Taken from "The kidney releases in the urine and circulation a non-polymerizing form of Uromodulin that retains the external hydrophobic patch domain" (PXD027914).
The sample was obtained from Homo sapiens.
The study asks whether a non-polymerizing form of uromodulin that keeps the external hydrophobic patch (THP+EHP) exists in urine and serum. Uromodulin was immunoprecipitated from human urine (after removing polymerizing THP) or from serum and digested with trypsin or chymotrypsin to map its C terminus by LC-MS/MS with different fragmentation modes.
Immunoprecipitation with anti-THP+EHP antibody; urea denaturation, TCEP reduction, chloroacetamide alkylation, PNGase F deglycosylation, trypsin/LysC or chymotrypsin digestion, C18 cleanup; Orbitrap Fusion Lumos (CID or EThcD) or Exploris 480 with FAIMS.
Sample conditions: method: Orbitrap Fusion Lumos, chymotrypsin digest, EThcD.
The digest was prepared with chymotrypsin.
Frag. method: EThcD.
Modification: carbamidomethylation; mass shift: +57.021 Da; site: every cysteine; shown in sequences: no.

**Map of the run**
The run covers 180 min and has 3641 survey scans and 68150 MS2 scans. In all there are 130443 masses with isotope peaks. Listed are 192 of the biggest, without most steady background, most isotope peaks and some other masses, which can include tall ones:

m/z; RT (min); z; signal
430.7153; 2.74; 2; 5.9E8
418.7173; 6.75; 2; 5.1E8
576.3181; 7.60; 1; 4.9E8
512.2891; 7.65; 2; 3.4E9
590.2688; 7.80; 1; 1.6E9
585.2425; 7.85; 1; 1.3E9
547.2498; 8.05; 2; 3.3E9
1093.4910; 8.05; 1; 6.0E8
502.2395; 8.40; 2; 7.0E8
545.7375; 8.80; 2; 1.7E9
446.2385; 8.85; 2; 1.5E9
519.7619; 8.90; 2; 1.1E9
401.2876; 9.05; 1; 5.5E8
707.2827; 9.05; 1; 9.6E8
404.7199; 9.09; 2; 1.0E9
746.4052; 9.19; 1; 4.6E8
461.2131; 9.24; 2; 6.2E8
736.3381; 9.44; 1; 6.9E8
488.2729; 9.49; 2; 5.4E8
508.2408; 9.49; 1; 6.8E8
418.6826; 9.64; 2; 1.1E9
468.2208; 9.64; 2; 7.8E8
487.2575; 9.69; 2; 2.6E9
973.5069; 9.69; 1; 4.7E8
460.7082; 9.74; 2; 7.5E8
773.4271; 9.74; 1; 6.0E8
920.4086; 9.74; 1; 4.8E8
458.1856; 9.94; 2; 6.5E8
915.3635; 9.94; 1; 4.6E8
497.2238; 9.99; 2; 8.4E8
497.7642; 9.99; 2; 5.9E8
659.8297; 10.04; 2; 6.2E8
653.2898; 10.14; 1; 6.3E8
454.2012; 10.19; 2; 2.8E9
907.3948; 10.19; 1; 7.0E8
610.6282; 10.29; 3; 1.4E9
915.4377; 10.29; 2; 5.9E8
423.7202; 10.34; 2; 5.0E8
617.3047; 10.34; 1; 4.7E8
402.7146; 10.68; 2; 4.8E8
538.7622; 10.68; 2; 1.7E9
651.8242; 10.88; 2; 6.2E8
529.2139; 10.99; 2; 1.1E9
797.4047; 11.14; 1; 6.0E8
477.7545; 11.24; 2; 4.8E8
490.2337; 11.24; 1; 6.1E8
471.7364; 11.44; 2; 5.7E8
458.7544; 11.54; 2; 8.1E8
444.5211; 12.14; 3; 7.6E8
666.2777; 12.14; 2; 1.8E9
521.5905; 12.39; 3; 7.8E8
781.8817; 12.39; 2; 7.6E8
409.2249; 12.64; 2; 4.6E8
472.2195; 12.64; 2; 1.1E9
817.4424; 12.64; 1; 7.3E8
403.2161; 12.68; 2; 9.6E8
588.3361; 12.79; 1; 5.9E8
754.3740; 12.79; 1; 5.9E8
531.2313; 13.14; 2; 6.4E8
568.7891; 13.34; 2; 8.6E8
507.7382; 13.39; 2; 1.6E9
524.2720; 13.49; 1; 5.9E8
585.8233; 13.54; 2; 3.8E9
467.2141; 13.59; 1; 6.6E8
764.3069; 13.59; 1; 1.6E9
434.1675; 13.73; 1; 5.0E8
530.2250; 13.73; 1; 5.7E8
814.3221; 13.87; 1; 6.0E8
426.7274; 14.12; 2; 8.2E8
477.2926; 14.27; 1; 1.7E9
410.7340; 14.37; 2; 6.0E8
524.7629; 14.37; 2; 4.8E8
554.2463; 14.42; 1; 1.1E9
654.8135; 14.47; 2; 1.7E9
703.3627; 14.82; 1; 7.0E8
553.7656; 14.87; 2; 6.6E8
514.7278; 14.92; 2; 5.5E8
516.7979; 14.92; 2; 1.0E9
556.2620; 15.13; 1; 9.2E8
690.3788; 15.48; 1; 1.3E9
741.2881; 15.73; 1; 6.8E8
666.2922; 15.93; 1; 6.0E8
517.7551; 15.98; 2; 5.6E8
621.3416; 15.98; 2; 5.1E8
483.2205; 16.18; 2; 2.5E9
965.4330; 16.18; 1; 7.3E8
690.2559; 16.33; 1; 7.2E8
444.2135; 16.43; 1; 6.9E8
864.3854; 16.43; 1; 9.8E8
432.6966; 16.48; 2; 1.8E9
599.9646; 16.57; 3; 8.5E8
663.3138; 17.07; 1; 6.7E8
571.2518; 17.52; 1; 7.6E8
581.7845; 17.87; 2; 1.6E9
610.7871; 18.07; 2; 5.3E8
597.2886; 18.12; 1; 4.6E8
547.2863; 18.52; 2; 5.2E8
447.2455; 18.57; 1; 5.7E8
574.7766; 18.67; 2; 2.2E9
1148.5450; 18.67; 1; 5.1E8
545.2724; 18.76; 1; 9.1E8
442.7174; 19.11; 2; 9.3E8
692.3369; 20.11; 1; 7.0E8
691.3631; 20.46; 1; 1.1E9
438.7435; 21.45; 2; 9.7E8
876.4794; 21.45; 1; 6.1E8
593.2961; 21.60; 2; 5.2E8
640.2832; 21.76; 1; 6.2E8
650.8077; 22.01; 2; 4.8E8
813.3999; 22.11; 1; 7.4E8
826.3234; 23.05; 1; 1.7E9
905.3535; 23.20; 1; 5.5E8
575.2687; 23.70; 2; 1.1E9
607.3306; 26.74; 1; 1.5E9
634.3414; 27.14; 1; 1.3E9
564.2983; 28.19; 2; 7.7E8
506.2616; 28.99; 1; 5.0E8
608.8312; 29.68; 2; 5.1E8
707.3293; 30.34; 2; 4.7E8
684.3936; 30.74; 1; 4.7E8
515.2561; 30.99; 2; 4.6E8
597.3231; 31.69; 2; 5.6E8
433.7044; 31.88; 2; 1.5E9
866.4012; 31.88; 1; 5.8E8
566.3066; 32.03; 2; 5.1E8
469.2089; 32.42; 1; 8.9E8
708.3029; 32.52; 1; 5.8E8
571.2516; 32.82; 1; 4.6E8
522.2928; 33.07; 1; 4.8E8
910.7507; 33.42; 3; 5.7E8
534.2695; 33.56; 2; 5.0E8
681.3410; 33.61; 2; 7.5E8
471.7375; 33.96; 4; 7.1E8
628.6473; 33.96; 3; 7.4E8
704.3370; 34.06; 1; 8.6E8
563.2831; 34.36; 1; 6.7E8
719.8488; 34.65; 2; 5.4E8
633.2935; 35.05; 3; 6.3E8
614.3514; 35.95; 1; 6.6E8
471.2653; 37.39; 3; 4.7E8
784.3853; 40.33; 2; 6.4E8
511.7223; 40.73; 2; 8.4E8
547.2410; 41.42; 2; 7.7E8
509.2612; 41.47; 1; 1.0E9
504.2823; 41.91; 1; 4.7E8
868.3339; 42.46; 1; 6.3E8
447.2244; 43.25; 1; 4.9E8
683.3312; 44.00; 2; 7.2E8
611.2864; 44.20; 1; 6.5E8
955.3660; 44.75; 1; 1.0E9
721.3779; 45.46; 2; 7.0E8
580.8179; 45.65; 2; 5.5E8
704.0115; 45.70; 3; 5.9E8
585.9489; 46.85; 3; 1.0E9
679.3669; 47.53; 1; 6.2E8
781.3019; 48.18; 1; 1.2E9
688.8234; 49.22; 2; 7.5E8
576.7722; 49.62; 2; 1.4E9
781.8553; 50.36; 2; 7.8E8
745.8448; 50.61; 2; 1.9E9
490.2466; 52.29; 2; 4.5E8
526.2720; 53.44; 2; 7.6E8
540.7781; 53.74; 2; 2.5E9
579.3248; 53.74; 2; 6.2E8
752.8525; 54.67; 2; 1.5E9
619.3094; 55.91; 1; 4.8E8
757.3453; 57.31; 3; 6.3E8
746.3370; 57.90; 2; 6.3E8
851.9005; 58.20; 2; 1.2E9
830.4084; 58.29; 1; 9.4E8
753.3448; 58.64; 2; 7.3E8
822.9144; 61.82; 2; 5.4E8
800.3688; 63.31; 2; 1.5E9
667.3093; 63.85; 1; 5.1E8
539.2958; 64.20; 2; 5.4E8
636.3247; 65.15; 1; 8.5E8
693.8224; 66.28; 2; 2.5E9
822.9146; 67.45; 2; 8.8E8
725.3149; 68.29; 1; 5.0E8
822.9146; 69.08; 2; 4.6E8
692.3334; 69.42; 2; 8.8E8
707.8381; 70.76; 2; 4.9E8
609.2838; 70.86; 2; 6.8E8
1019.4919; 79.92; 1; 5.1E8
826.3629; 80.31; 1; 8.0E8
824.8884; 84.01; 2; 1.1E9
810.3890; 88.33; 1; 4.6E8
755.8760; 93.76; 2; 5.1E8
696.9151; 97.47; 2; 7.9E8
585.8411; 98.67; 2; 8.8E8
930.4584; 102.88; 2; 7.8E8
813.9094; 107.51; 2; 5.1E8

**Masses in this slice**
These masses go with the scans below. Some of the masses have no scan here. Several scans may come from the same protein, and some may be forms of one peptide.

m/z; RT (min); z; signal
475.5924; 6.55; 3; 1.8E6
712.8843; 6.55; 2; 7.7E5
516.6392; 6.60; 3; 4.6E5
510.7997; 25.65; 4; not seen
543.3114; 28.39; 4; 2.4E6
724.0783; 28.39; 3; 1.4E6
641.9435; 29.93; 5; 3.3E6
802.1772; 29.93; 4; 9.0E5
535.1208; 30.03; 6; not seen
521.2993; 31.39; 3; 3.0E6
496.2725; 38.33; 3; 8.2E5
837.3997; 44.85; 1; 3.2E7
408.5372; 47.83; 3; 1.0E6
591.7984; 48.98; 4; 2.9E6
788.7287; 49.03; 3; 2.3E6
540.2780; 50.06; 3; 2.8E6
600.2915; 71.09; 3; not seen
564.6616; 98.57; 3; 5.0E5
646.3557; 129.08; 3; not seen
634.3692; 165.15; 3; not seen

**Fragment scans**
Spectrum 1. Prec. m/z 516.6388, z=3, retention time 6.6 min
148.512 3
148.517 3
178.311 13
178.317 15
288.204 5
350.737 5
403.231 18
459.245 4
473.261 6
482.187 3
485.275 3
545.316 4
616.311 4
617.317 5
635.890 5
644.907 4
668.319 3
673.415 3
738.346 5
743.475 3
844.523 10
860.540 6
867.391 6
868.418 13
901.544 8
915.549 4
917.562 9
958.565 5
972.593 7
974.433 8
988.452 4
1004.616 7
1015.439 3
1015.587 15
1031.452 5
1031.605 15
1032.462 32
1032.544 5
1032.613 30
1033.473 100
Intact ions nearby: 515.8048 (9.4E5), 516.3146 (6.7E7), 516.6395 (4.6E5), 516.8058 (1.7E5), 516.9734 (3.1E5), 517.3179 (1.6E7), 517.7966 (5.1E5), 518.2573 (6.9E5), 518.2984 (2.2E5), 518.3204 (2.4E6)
Sequences that fit:
1. ENRKKKNNIKLY [likely]
Peak identities: c4 (545.316), c10^2+ (635.890), z10^2+ (644.907), c5 (673.415), c7 (915.549), z8 (1004.616)

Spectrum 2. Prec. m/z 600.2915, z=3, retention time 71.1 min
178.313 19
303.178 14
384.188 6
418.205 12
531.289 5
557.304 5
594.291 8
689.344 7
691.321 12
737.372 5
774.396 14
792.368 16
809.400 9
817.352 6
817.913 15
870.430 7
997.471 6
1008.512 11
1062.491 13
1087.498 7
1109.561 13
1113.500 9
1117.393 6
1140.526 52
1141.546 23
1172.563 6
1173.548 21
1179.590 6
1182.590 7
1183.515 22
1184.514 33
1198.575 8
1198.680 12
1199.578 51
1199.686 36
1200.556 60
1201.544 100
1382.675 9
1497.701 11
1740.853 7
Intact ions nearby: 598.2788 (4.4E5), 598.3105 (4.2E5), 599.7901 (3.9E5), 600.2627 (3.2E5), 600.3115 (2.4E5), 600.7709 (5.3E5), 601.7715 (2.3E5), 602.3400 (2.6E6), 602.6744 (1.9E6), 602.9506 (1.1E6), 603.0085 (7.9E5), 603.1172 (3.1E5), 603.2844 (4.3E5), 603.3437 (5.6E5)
Sequences that fit:
1. REDLCTKTENLLGSY [near certain]
Peak identities: c2 (303.178), c3 (418.205), c4 (531.289), p-H2O^3+ (594.291), c11^2+ (689.344), c5 (691.321), b12^2+ (737.372), c13^2+ (774.396), c6 (792.368), b14^2+ (809.400), c14^2+ (817.913), z9 (1008.512), z10 (1109.561), z12 (1382.675), z13 (1497.701)

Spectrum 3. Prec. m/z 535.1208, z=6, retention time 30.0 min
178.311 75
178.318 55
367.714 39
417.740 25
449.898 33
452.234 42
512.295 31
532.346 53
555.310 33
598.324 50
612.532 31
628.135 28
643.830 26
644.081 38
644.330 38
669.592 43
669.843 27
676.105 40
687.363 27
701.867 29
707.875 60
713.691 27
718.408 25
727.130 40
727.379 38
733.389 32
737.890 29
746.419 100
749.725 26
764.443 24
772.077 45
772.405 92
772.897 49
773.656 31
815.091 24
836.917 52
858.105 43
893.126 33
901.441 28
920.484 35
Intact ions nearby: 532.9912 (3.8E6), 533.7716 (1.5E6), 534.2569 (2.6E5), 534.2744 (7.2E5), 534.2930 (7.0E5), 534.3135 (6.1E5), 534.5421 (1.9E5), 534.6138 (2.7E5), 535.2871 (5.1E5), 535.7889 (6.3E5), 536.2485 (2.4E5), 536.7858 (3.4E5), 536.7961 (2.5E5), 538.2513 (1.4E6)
Sequences that fit:
1. VSVTKEGLELPEDEEEKKKQEEKKTKF [very likely]
Peak identities: z12^3+ (512.295), c5 (532.346), z13^3+ (555.310), z14^3+ (598.324), c13^2+ (707.875), c7 (718.408), z18^3+ (749.725), z6 (764.443), c20^3+ (772.077), c20^3+ iso1 (772.405), c21^3+ (815.091), c15^2+ (836.917), c22^3+ (858.105), c16^2+ (901.441)

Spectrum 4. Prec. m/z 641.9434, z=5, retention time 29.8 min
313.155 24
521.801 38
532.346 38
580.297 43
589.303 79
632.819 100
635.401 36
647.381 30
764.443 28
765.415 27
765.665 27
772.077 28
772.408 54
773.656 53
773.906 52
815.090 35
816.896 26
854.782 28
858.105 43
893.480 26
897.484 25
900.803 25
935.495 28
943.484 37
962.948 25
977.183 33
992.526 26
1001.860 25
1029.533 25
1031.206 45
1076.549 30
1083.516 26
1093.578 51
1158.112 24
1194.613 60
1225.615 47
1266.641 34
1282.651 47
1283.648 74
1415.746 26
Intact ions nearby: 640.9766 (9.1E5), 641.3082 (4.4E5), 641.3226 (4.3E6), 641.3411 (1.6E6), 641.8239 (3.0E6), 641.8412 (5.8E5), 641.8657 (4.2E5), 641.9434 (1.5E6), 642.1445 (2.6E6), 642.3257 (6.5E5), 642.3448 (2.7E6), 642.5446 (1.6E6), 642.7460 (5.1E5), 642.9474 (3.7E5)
Same neutral mass as scan 3, in a different charge state and at about the same time. Shared peaks include that scan's c5, c20^3+, c21^3+, c22^3+ and z6.
Sequences that fit:
1. VSVTKEGLELPEDEEEKKKQEEKKTKF [near certain]
Peak identities: c5 (532.346), z5 (635.401), y10^2+ (647.381), z6 (764.443), c20^3+ (772.077), c20^3+ iso1 (772.408), c21^3+ (815.090), y21^3+ (854.782), c22^3+ (858.105), z7 (893.480), c23^3+ (900.803), c25^3+ (977.183), z25^3+ (1001.860), c18^2+ (1029.533), b19-NH3^2+ (1076.549), c19^2+ (1093.578)

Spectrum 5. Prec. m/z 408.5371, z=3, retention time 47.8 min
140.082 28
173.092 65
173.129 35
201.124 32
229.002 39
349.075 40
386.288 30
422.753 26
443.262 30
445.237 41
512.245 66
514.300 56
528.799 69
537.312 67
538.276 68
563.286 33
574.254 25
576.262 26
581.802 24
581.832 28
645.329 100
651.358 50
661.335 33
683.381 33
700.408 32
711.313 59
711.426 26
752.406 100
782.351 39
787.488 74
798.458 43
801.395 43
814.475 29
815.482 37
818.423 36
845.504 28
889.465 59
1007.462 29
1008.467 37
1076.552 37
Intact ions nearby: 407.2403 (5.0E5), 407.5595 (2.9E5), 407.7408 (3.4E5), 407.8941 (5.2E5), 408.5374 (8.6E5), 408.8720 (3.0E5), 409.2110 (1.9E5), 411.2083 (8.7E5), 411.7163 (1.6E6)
Sequences that fit:
1. SLAPGAHTHWF [near certain]
Peak identities: a2 (173.129), b2 (201.124), c5 (443.262), c9^2+ (445.237), y9^2+ (512.245), c6 (514.300), c10^2+ (538.276), z4 (574.254), c7 (651.358), z5 (711.313), c8 (752.406), z6 (782.351), c9 (889.465), z9 (1007.462), z9+H (1008.467)

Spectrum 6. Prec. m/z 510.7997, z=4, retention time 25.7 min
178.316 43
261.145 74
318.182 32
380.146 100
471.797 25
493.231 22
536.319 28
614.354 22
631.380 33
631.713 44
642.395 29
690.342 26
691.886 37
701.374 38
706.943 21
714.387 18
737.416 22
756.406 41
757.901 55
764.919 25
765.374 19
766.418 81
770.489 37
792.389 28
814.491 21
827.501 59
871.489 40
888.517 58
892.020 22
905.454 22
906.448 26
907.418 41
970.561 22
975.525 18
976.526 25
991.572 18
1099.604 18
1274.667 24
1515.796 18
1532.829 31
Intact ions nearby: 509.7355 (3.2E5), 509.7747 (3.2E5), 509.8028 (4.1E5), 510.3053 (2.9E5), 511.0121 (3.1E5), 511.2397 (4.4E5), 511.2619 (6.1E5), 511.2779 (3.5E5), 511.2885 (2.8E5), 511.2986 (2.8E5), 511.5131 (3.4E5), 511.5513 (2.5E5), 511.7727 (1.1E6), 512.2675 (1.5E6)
Sequences that fit:
1. LEERRIKEIVKKHSQF [very likely]
Peak identities: c7^2+ (471.797), c8^2+ (536.319), z10^2+ (614.354), c15^3+ (631.380), c15^3+ iso1 (631.713), c10^2+ (642.395), c12^2+ (770.489), c6 (814.491), z8 (970.561), z9 (1099.604)

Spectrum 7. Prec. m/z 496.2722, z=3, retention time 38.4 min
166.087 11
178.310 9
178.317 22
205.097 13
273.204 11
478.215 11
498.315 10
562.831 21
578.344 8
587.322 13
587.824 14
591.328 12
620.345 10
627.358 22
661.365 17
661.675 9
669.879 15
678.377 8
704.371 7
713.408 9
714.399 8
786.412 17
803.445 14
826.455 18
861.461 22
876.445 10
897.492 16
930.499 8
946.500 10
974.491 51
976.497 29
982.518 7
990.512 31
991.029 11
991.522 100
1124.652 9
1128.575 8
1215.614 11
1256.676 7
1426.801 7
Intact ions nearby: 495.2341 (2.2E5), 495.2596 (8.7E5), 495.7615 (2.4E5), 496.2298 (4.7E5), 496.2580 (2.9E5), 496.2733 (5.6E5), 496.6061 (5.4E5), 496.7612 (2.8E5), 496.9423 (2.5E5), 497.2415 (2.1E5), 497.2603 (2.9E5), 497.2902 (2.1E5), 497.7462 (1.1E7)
Sequences that fit:
1. RVQPEAQAKVDVF [near certain]
Peak identities: y1 (166.087), c2 (273.204), c4 (498.315), c10^2+ (562.831), z5 (591.328), c11^2+ (620.345), c5 (627.358), b12^2+ (661.365), c12^2+ (669.879), y6 (678.377), c7 (826.455), z8 (861.461), c8 (897.492), z9 (990.512), c10 (1124.652), z11 (1215.614)

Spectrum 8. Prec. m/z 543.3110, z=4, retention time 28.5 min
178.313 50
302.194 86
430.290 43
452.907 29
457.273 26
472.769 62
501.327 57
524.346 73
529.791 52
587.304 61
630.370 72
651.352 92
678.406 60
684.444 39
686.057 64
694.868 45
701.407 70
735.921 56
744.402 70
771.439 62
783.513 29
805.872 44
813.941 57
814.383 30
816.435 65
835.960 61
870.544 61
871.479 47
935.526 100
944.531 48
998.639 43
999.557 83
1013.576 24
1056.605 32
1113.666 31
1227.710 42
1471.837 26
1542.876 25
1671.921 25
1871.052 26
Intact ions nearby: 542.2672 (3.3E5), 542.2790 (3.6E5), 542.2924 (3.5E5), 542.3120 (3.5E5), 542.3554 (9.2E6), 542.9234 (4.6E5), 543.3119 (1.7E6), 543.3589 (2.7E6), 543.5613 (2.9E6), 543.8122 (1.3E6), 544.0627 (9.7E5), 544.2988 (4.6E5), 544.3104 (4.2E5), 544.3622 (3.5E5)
Sequences that fit:
1. RQKAEADKNDKSVKDLVIL [near certain]
Peak identities: c2 (302.194), c3 (430.290), c8^2+ (472.769), c4 (501.327), c9^2+ (529.791), c10^2+ (587.304), c5 (630.370), c11^2+ (651.352), z12^2+ (678.406), z6 (684.444), c18^3+ (686.057), c12^2+ (694.868), c6 (701.407), z13^2+ (735.921), c13^2+ (744.402), z14^2+ (771.439), z7 (783.513), c7 (816.435), z15^2+ (835.960), z8 (870.544), z16^2+ (871.479), z17^2+ (935.526), c8 (944.531), z9 (998.639), z18^2+ (999.557), z10 (1113.666), z11 (1227.710), z13+H (1471.837), z14+H (1542.876), z15+H (1671.921), z17+H (1871.052)

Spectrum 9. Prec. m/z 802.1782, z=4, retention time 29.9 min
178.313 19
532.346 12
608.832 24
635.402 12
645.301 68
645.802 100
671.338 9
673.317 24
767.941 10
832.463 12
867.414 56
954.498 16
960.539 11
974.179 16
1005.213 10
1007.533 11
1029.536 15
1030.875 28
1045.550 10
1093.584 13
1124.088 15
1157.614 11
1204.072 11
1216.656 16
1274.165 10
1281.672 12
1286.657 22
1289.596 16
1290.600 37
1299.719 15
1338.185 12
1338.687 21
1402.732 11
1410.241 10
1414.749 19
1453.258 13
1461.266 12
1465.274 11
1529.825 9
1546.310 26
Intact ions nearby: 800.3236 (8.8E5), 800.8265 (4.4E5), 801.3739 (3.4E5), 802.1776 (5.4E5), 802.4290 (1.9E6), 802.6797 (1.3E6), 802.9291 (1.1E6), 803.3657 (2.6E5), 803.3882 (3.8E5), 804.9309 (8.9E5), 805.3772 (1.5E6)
The same neutral mass as scan 4, in a different charge state and at about the same time. The peaks in common include scan 4's c5, c18^2+, c19^2+ and z5.
Sequences that fit:
1. VSVTKEGLELPEDEEEKKKQEEKKTKF [near certain]
Peak identities: c5 (532.346), z5 (635.402), z12^2+ (767.941), z13^2+ (832.463), z15^2+ (954.498), c9 (960.539), y24^3+ (974.179), c18^2+ (1029.536), z26^3+ (1030.875), c19^2+ (1093.584), z18^2+ (1124.088), c20^2+ (1157.614), y21^2+ (1281.672), c22^2+ (1286.657), c12 (1299.719), z22^2+ (1338.185), z22^2+ iso1 (1338.687), y23^2+ (1410.241), c13 (1414.749), c25^2+ (1465.274)

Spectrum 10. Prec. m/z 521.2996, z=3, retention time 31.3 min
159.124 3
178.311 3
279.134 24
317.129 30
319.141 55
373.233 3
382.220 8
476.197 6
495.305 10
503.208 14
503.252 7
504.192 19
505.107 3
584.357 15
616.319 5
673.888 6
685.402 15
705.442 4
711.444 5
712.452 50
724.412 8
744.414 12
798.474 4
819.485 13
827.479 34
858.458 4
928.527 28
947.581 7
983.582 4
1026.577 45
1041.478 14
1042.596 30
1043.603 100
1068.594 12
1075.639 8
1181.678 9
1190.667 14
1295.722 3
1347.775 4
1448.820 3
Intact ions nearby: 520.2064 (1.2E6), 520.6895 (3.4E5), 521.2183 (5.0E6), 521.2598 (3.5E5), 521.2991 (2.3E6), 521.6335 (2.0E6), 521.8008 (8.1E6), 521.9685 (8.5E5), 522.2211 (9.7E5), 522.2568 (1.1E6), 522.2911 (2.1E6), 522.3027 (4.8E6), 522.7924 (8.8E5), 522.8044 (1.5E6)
Sequences that fit:
1. HINLIPNKQDRTL [near certain]
Peak identities: z3 (373.233), c3 (382.220), c4 (495.305), z5 (616.319), c11^2+ (673.888), c6 (705.442), c12^2+ (724.412), z6 (744.414), c7 (819.485), z7 (858.458), c8 (947.581), z9 (1068.594), c9 (1075.639), z10 (1181.678), c10 (1190.667), z11 (1295.722)

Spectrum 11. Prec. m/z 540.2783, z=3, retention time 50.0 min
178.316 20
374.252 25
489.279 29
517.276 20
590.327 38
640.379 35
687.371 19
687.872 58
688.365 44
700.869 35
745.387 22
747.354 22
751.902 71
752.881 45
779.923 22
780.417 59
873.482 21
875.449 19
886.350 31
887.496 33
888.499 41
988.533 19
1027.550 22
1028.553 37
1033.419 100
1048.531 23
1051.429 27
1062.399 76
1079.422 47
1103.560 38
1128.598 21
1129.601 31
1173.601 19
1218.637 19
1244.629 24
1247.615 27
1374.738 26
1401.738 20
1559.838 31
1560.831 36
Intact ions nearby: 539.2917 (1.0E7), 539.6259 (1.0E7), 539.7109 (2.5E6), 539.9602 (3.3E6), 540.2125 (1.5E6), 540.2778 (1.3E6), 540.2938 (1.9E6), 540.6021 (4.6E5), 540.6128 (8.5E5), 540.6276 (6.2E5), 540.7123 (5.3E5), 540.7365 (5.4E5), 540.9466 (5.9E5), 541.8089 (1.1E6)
Sequences that fit:
1. ESLTDPSKLDSGKEL [near certain]
Peak identities: z5 (517.276), c13^2+ (688.365), z7 (745.387), c7 (747.354), c14^2+ (752.881), z8 (873.482), c8 (875.449), c9 (988.533), c10 (1103.560), z11+H (1173.601), c12 (1247.615)

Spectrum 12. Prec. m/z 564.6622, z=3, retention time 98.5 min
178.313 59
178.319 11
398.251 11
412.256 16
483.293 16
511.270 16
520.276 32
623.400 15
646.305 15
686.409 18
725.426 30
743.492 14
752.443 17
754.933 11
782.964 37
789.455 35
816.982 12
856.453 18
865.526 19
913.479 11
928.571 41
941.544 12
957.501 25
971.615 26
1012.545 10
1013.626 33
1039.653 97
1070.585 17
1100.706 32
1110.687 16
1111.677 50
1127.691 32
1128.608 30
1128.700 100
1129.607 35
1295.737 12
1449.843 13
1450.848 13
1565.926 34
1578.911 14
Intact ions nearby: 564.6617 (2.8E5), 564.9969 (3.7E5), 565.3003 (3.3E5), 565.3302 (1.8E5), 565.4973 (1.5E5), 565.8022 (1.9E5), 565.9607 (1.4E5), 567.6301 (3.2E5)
Sequences that fit:
1. (pyro)-QRLKPEIKDVIEQL [near certain]
Peak identities: c3 (398.251), c5 (623.400), c12^2+ (725.426), c6 (752.443), z13^2+ (782.964), c13^2+ (789.455), c7 (865.526), z8 (941.544), z9 (1070.585), z11 (1295.737), c12 (1449.843), c12 iso1 (1450.848), z13+H (1565.926)

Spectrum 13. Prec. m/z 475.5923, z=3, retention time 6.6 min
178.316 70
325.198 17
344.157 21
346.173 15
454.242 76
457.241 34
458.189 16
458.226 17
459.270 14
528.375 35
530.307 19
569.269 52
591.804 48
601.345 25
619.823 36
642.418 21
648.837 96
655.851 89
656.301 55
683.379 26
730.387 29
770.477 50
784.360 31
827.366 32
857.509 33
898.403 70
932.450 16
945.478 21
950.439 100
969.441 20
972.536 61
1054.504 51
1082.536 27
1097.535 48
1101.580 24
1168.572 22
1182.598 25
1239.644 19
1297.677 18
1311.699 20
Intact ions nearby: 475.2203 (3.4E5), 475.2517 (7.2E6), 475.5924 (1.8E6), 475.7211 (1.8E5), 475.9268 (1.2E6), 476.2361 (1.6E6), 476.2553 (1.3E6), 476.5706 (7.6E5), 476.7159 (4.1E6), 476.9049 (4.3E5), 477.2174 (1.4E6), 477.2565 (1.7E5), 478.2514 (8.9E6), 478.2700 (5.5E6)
Sequences that fit:
1. GIHEDSQNRKKL [near certain]
Peak identities: c3 (325.198), c4 (454.242), z4 (528.375), c5 (569.269), c10^2+ (591.804), z10^2+ (619.823), z5 (642.418), c11^2+ (655.851), c6 (656.301), z6 (770.477), c7 (784.360), z7 (857.509), c8 (898.403), z8 (972.536), c9 (1054.504), z9 (1101.580), c10 (1182.598), z10+H (1239.644)

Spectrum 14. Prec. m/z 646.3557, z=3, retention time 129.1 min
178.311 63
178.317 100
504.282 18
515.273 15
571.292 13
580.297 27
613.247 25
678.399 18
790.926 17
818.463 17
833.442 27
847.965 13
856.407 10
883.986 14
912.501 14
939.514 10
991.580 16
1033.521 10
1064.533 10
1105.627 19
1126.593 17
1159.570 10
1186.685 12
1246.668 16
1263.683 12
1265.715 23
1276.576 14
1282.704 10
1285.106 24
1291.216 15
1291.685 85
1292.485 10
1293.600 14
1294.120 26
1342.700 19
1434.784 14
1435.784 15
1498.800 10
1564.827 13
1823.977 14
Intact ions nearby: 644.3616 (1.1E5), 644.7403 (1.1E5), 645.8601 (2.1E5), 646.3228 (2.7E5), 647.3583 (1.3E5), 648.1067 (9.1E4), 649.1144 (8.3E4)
Sequences that fit:
1. PFLELDTNLPANRVPAGL [very likely]
Peak identities: c4 (504.282), b14^2+ (790.926), c7 (833.442), c15^2+ (847.965), z17^2+ (912.501), z10 (991.580), z11 (1105.627), c12 (1342.700), z14 (1434.784), z14+H (1435.784), c13 (1498.800), z15+H (1564.827), z17 (1823.977)

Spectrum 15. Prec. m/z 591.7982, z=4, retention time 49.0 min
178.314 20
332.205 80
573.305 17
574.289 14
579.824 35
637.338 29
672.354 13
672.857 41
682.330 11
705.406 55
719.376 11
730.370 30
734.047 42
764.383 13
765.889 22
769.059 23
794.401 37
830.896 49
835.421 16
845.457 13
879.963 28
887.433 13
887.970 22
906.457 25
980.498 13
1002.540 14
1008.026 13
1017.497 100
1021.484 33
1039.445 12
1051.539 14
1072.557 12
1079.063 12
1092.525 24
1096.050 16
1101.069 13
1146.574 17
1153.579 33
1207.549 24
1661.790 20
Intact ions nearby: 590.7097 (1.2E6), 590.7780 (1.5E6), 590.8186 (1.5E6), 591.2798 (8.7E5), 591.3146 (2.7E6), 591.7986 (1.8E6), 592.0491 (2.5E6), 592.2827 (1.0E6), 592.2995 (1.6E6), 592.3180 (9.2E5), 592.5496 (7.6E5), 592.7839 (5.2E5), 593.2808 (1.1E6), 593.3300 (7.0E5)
Sequences that fit:
1. GTRYPLEPARDADAGRLGTQGY [near certain]
Peak identities: c3 (332.205), c10^2+ (579.824), c11^2+ (637.338), c19^3+ (672.354), c12^2+ (672.857), z13^2+ (682.330), c6 (705.406), c13^2+ (730.370), c21^3+ (734.047), z21^3+ (764.383), c14^2+ (765.889), z16^2+ (830.896), z8 (835.421), z17^2+ (887.433), z9 (906.457), c9 (1002.540), c19^2+ (1008.026), z19^2+ (1017.497), z10 (1021.484), z11 (1092.525), z12 (1207.549), z16+H (1661.790)

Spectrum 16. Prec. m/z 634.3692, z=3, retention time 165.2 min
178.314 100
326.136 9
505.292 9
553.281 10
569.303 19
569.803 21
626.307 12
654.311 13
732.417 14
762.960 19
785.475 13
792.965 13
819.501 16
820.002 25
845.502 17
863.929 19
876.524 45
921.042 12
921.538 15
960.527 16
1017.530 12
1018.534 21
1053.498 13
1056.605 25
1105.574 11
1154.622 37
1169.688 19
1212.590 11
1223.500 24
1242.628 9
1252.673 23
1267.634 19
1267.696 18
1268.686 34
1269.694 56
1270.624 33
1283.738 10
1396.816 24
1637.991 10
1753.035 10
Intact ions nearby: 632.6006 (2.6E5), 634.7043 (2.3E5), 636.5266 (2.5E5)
Sequences that fit: unassigned

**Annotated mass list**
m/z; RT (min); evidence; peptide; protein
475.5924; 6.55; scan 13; GIHEDSQNRKKL; HSP90AA1
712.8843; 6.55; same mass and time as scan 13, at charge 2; GIHEDSQNRKKL; HSP90AA1
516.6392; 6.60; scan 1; ENRKKKNNIKLY (uncertain); HSP90AA1, if the peptide is right
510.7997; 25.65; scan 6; LEERRIKEIVKKHSQF; HSP90AA1 (or a close relative)
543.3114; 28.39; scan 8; RQKAEADKNDKSVKDLVIL; HSP90AA1
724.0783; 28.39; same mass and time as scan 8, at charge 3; RQKAEADKNDKSVKDLVIL; HSP90AA1
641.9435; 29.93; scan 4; VSVTKEGLELPEDEEEKKKQEEKKTKF; HSP90AA1
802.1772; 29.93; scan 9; VSVTKEGLELPEDEEEKKKQEEKKTKF; HSP90AA1
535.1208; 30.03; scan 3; VSVTKEGLELPEDEEEKKKQEEKKTKF; HSP90AA1
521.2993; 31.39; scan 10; HINLIPNKQDRTL; HSP90AA1
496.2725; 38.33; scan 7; RVQPEAQAKVDVF; PSME1
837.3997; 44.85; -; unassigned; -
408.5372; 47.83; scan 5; SLAPGAHTHWF; DCHS1
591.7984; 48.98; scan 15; GTRYPLEPARDADAGRLGTQGY; DCHS1
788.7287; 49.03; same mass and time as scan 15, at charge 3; GTRYPLEPARDADAGRLGTQGY; DCHS1
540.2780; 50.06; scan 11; ESLTDPSKLDSGKEL; HSP90AA1 (or a close relative)
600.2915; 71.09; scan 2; REDLCTKTENLLGSY; PSME1
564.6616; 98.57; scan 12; (pyro)-QRLKPEIKDVIEQL; PSME1
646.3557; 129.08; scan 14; PFLELDTNLPANRVPAGL; DDT (or a close relative)
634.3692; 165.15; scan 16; unassigned; -

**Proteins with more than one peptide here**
- Scans 2, 7 and 12: 3 peptides of Proteasome activator complex subunit 1 (PSME1, Q06323). These scans cover residues 5-32 and 115-128 of its 249 residues.
- Scans 3, 4, 6, 8, 9, 10, 11 and 13: 6 peptides of Heat shock protein HSP 90-alpha (HSP90AA1, P07900). These scans cover residues 62-89, 198-213, 448-459, 542-568 and 647-665 of its 732 residues. 2 of the peptides could also come from a close relative. Scan 1 may belong here too.
- Scans 5 and 15: 2 peptides of Protocadherin-16 (DCHS1, Q96JQ0). These scans cover residues 159-180 and 511-521 of its 3298 residues.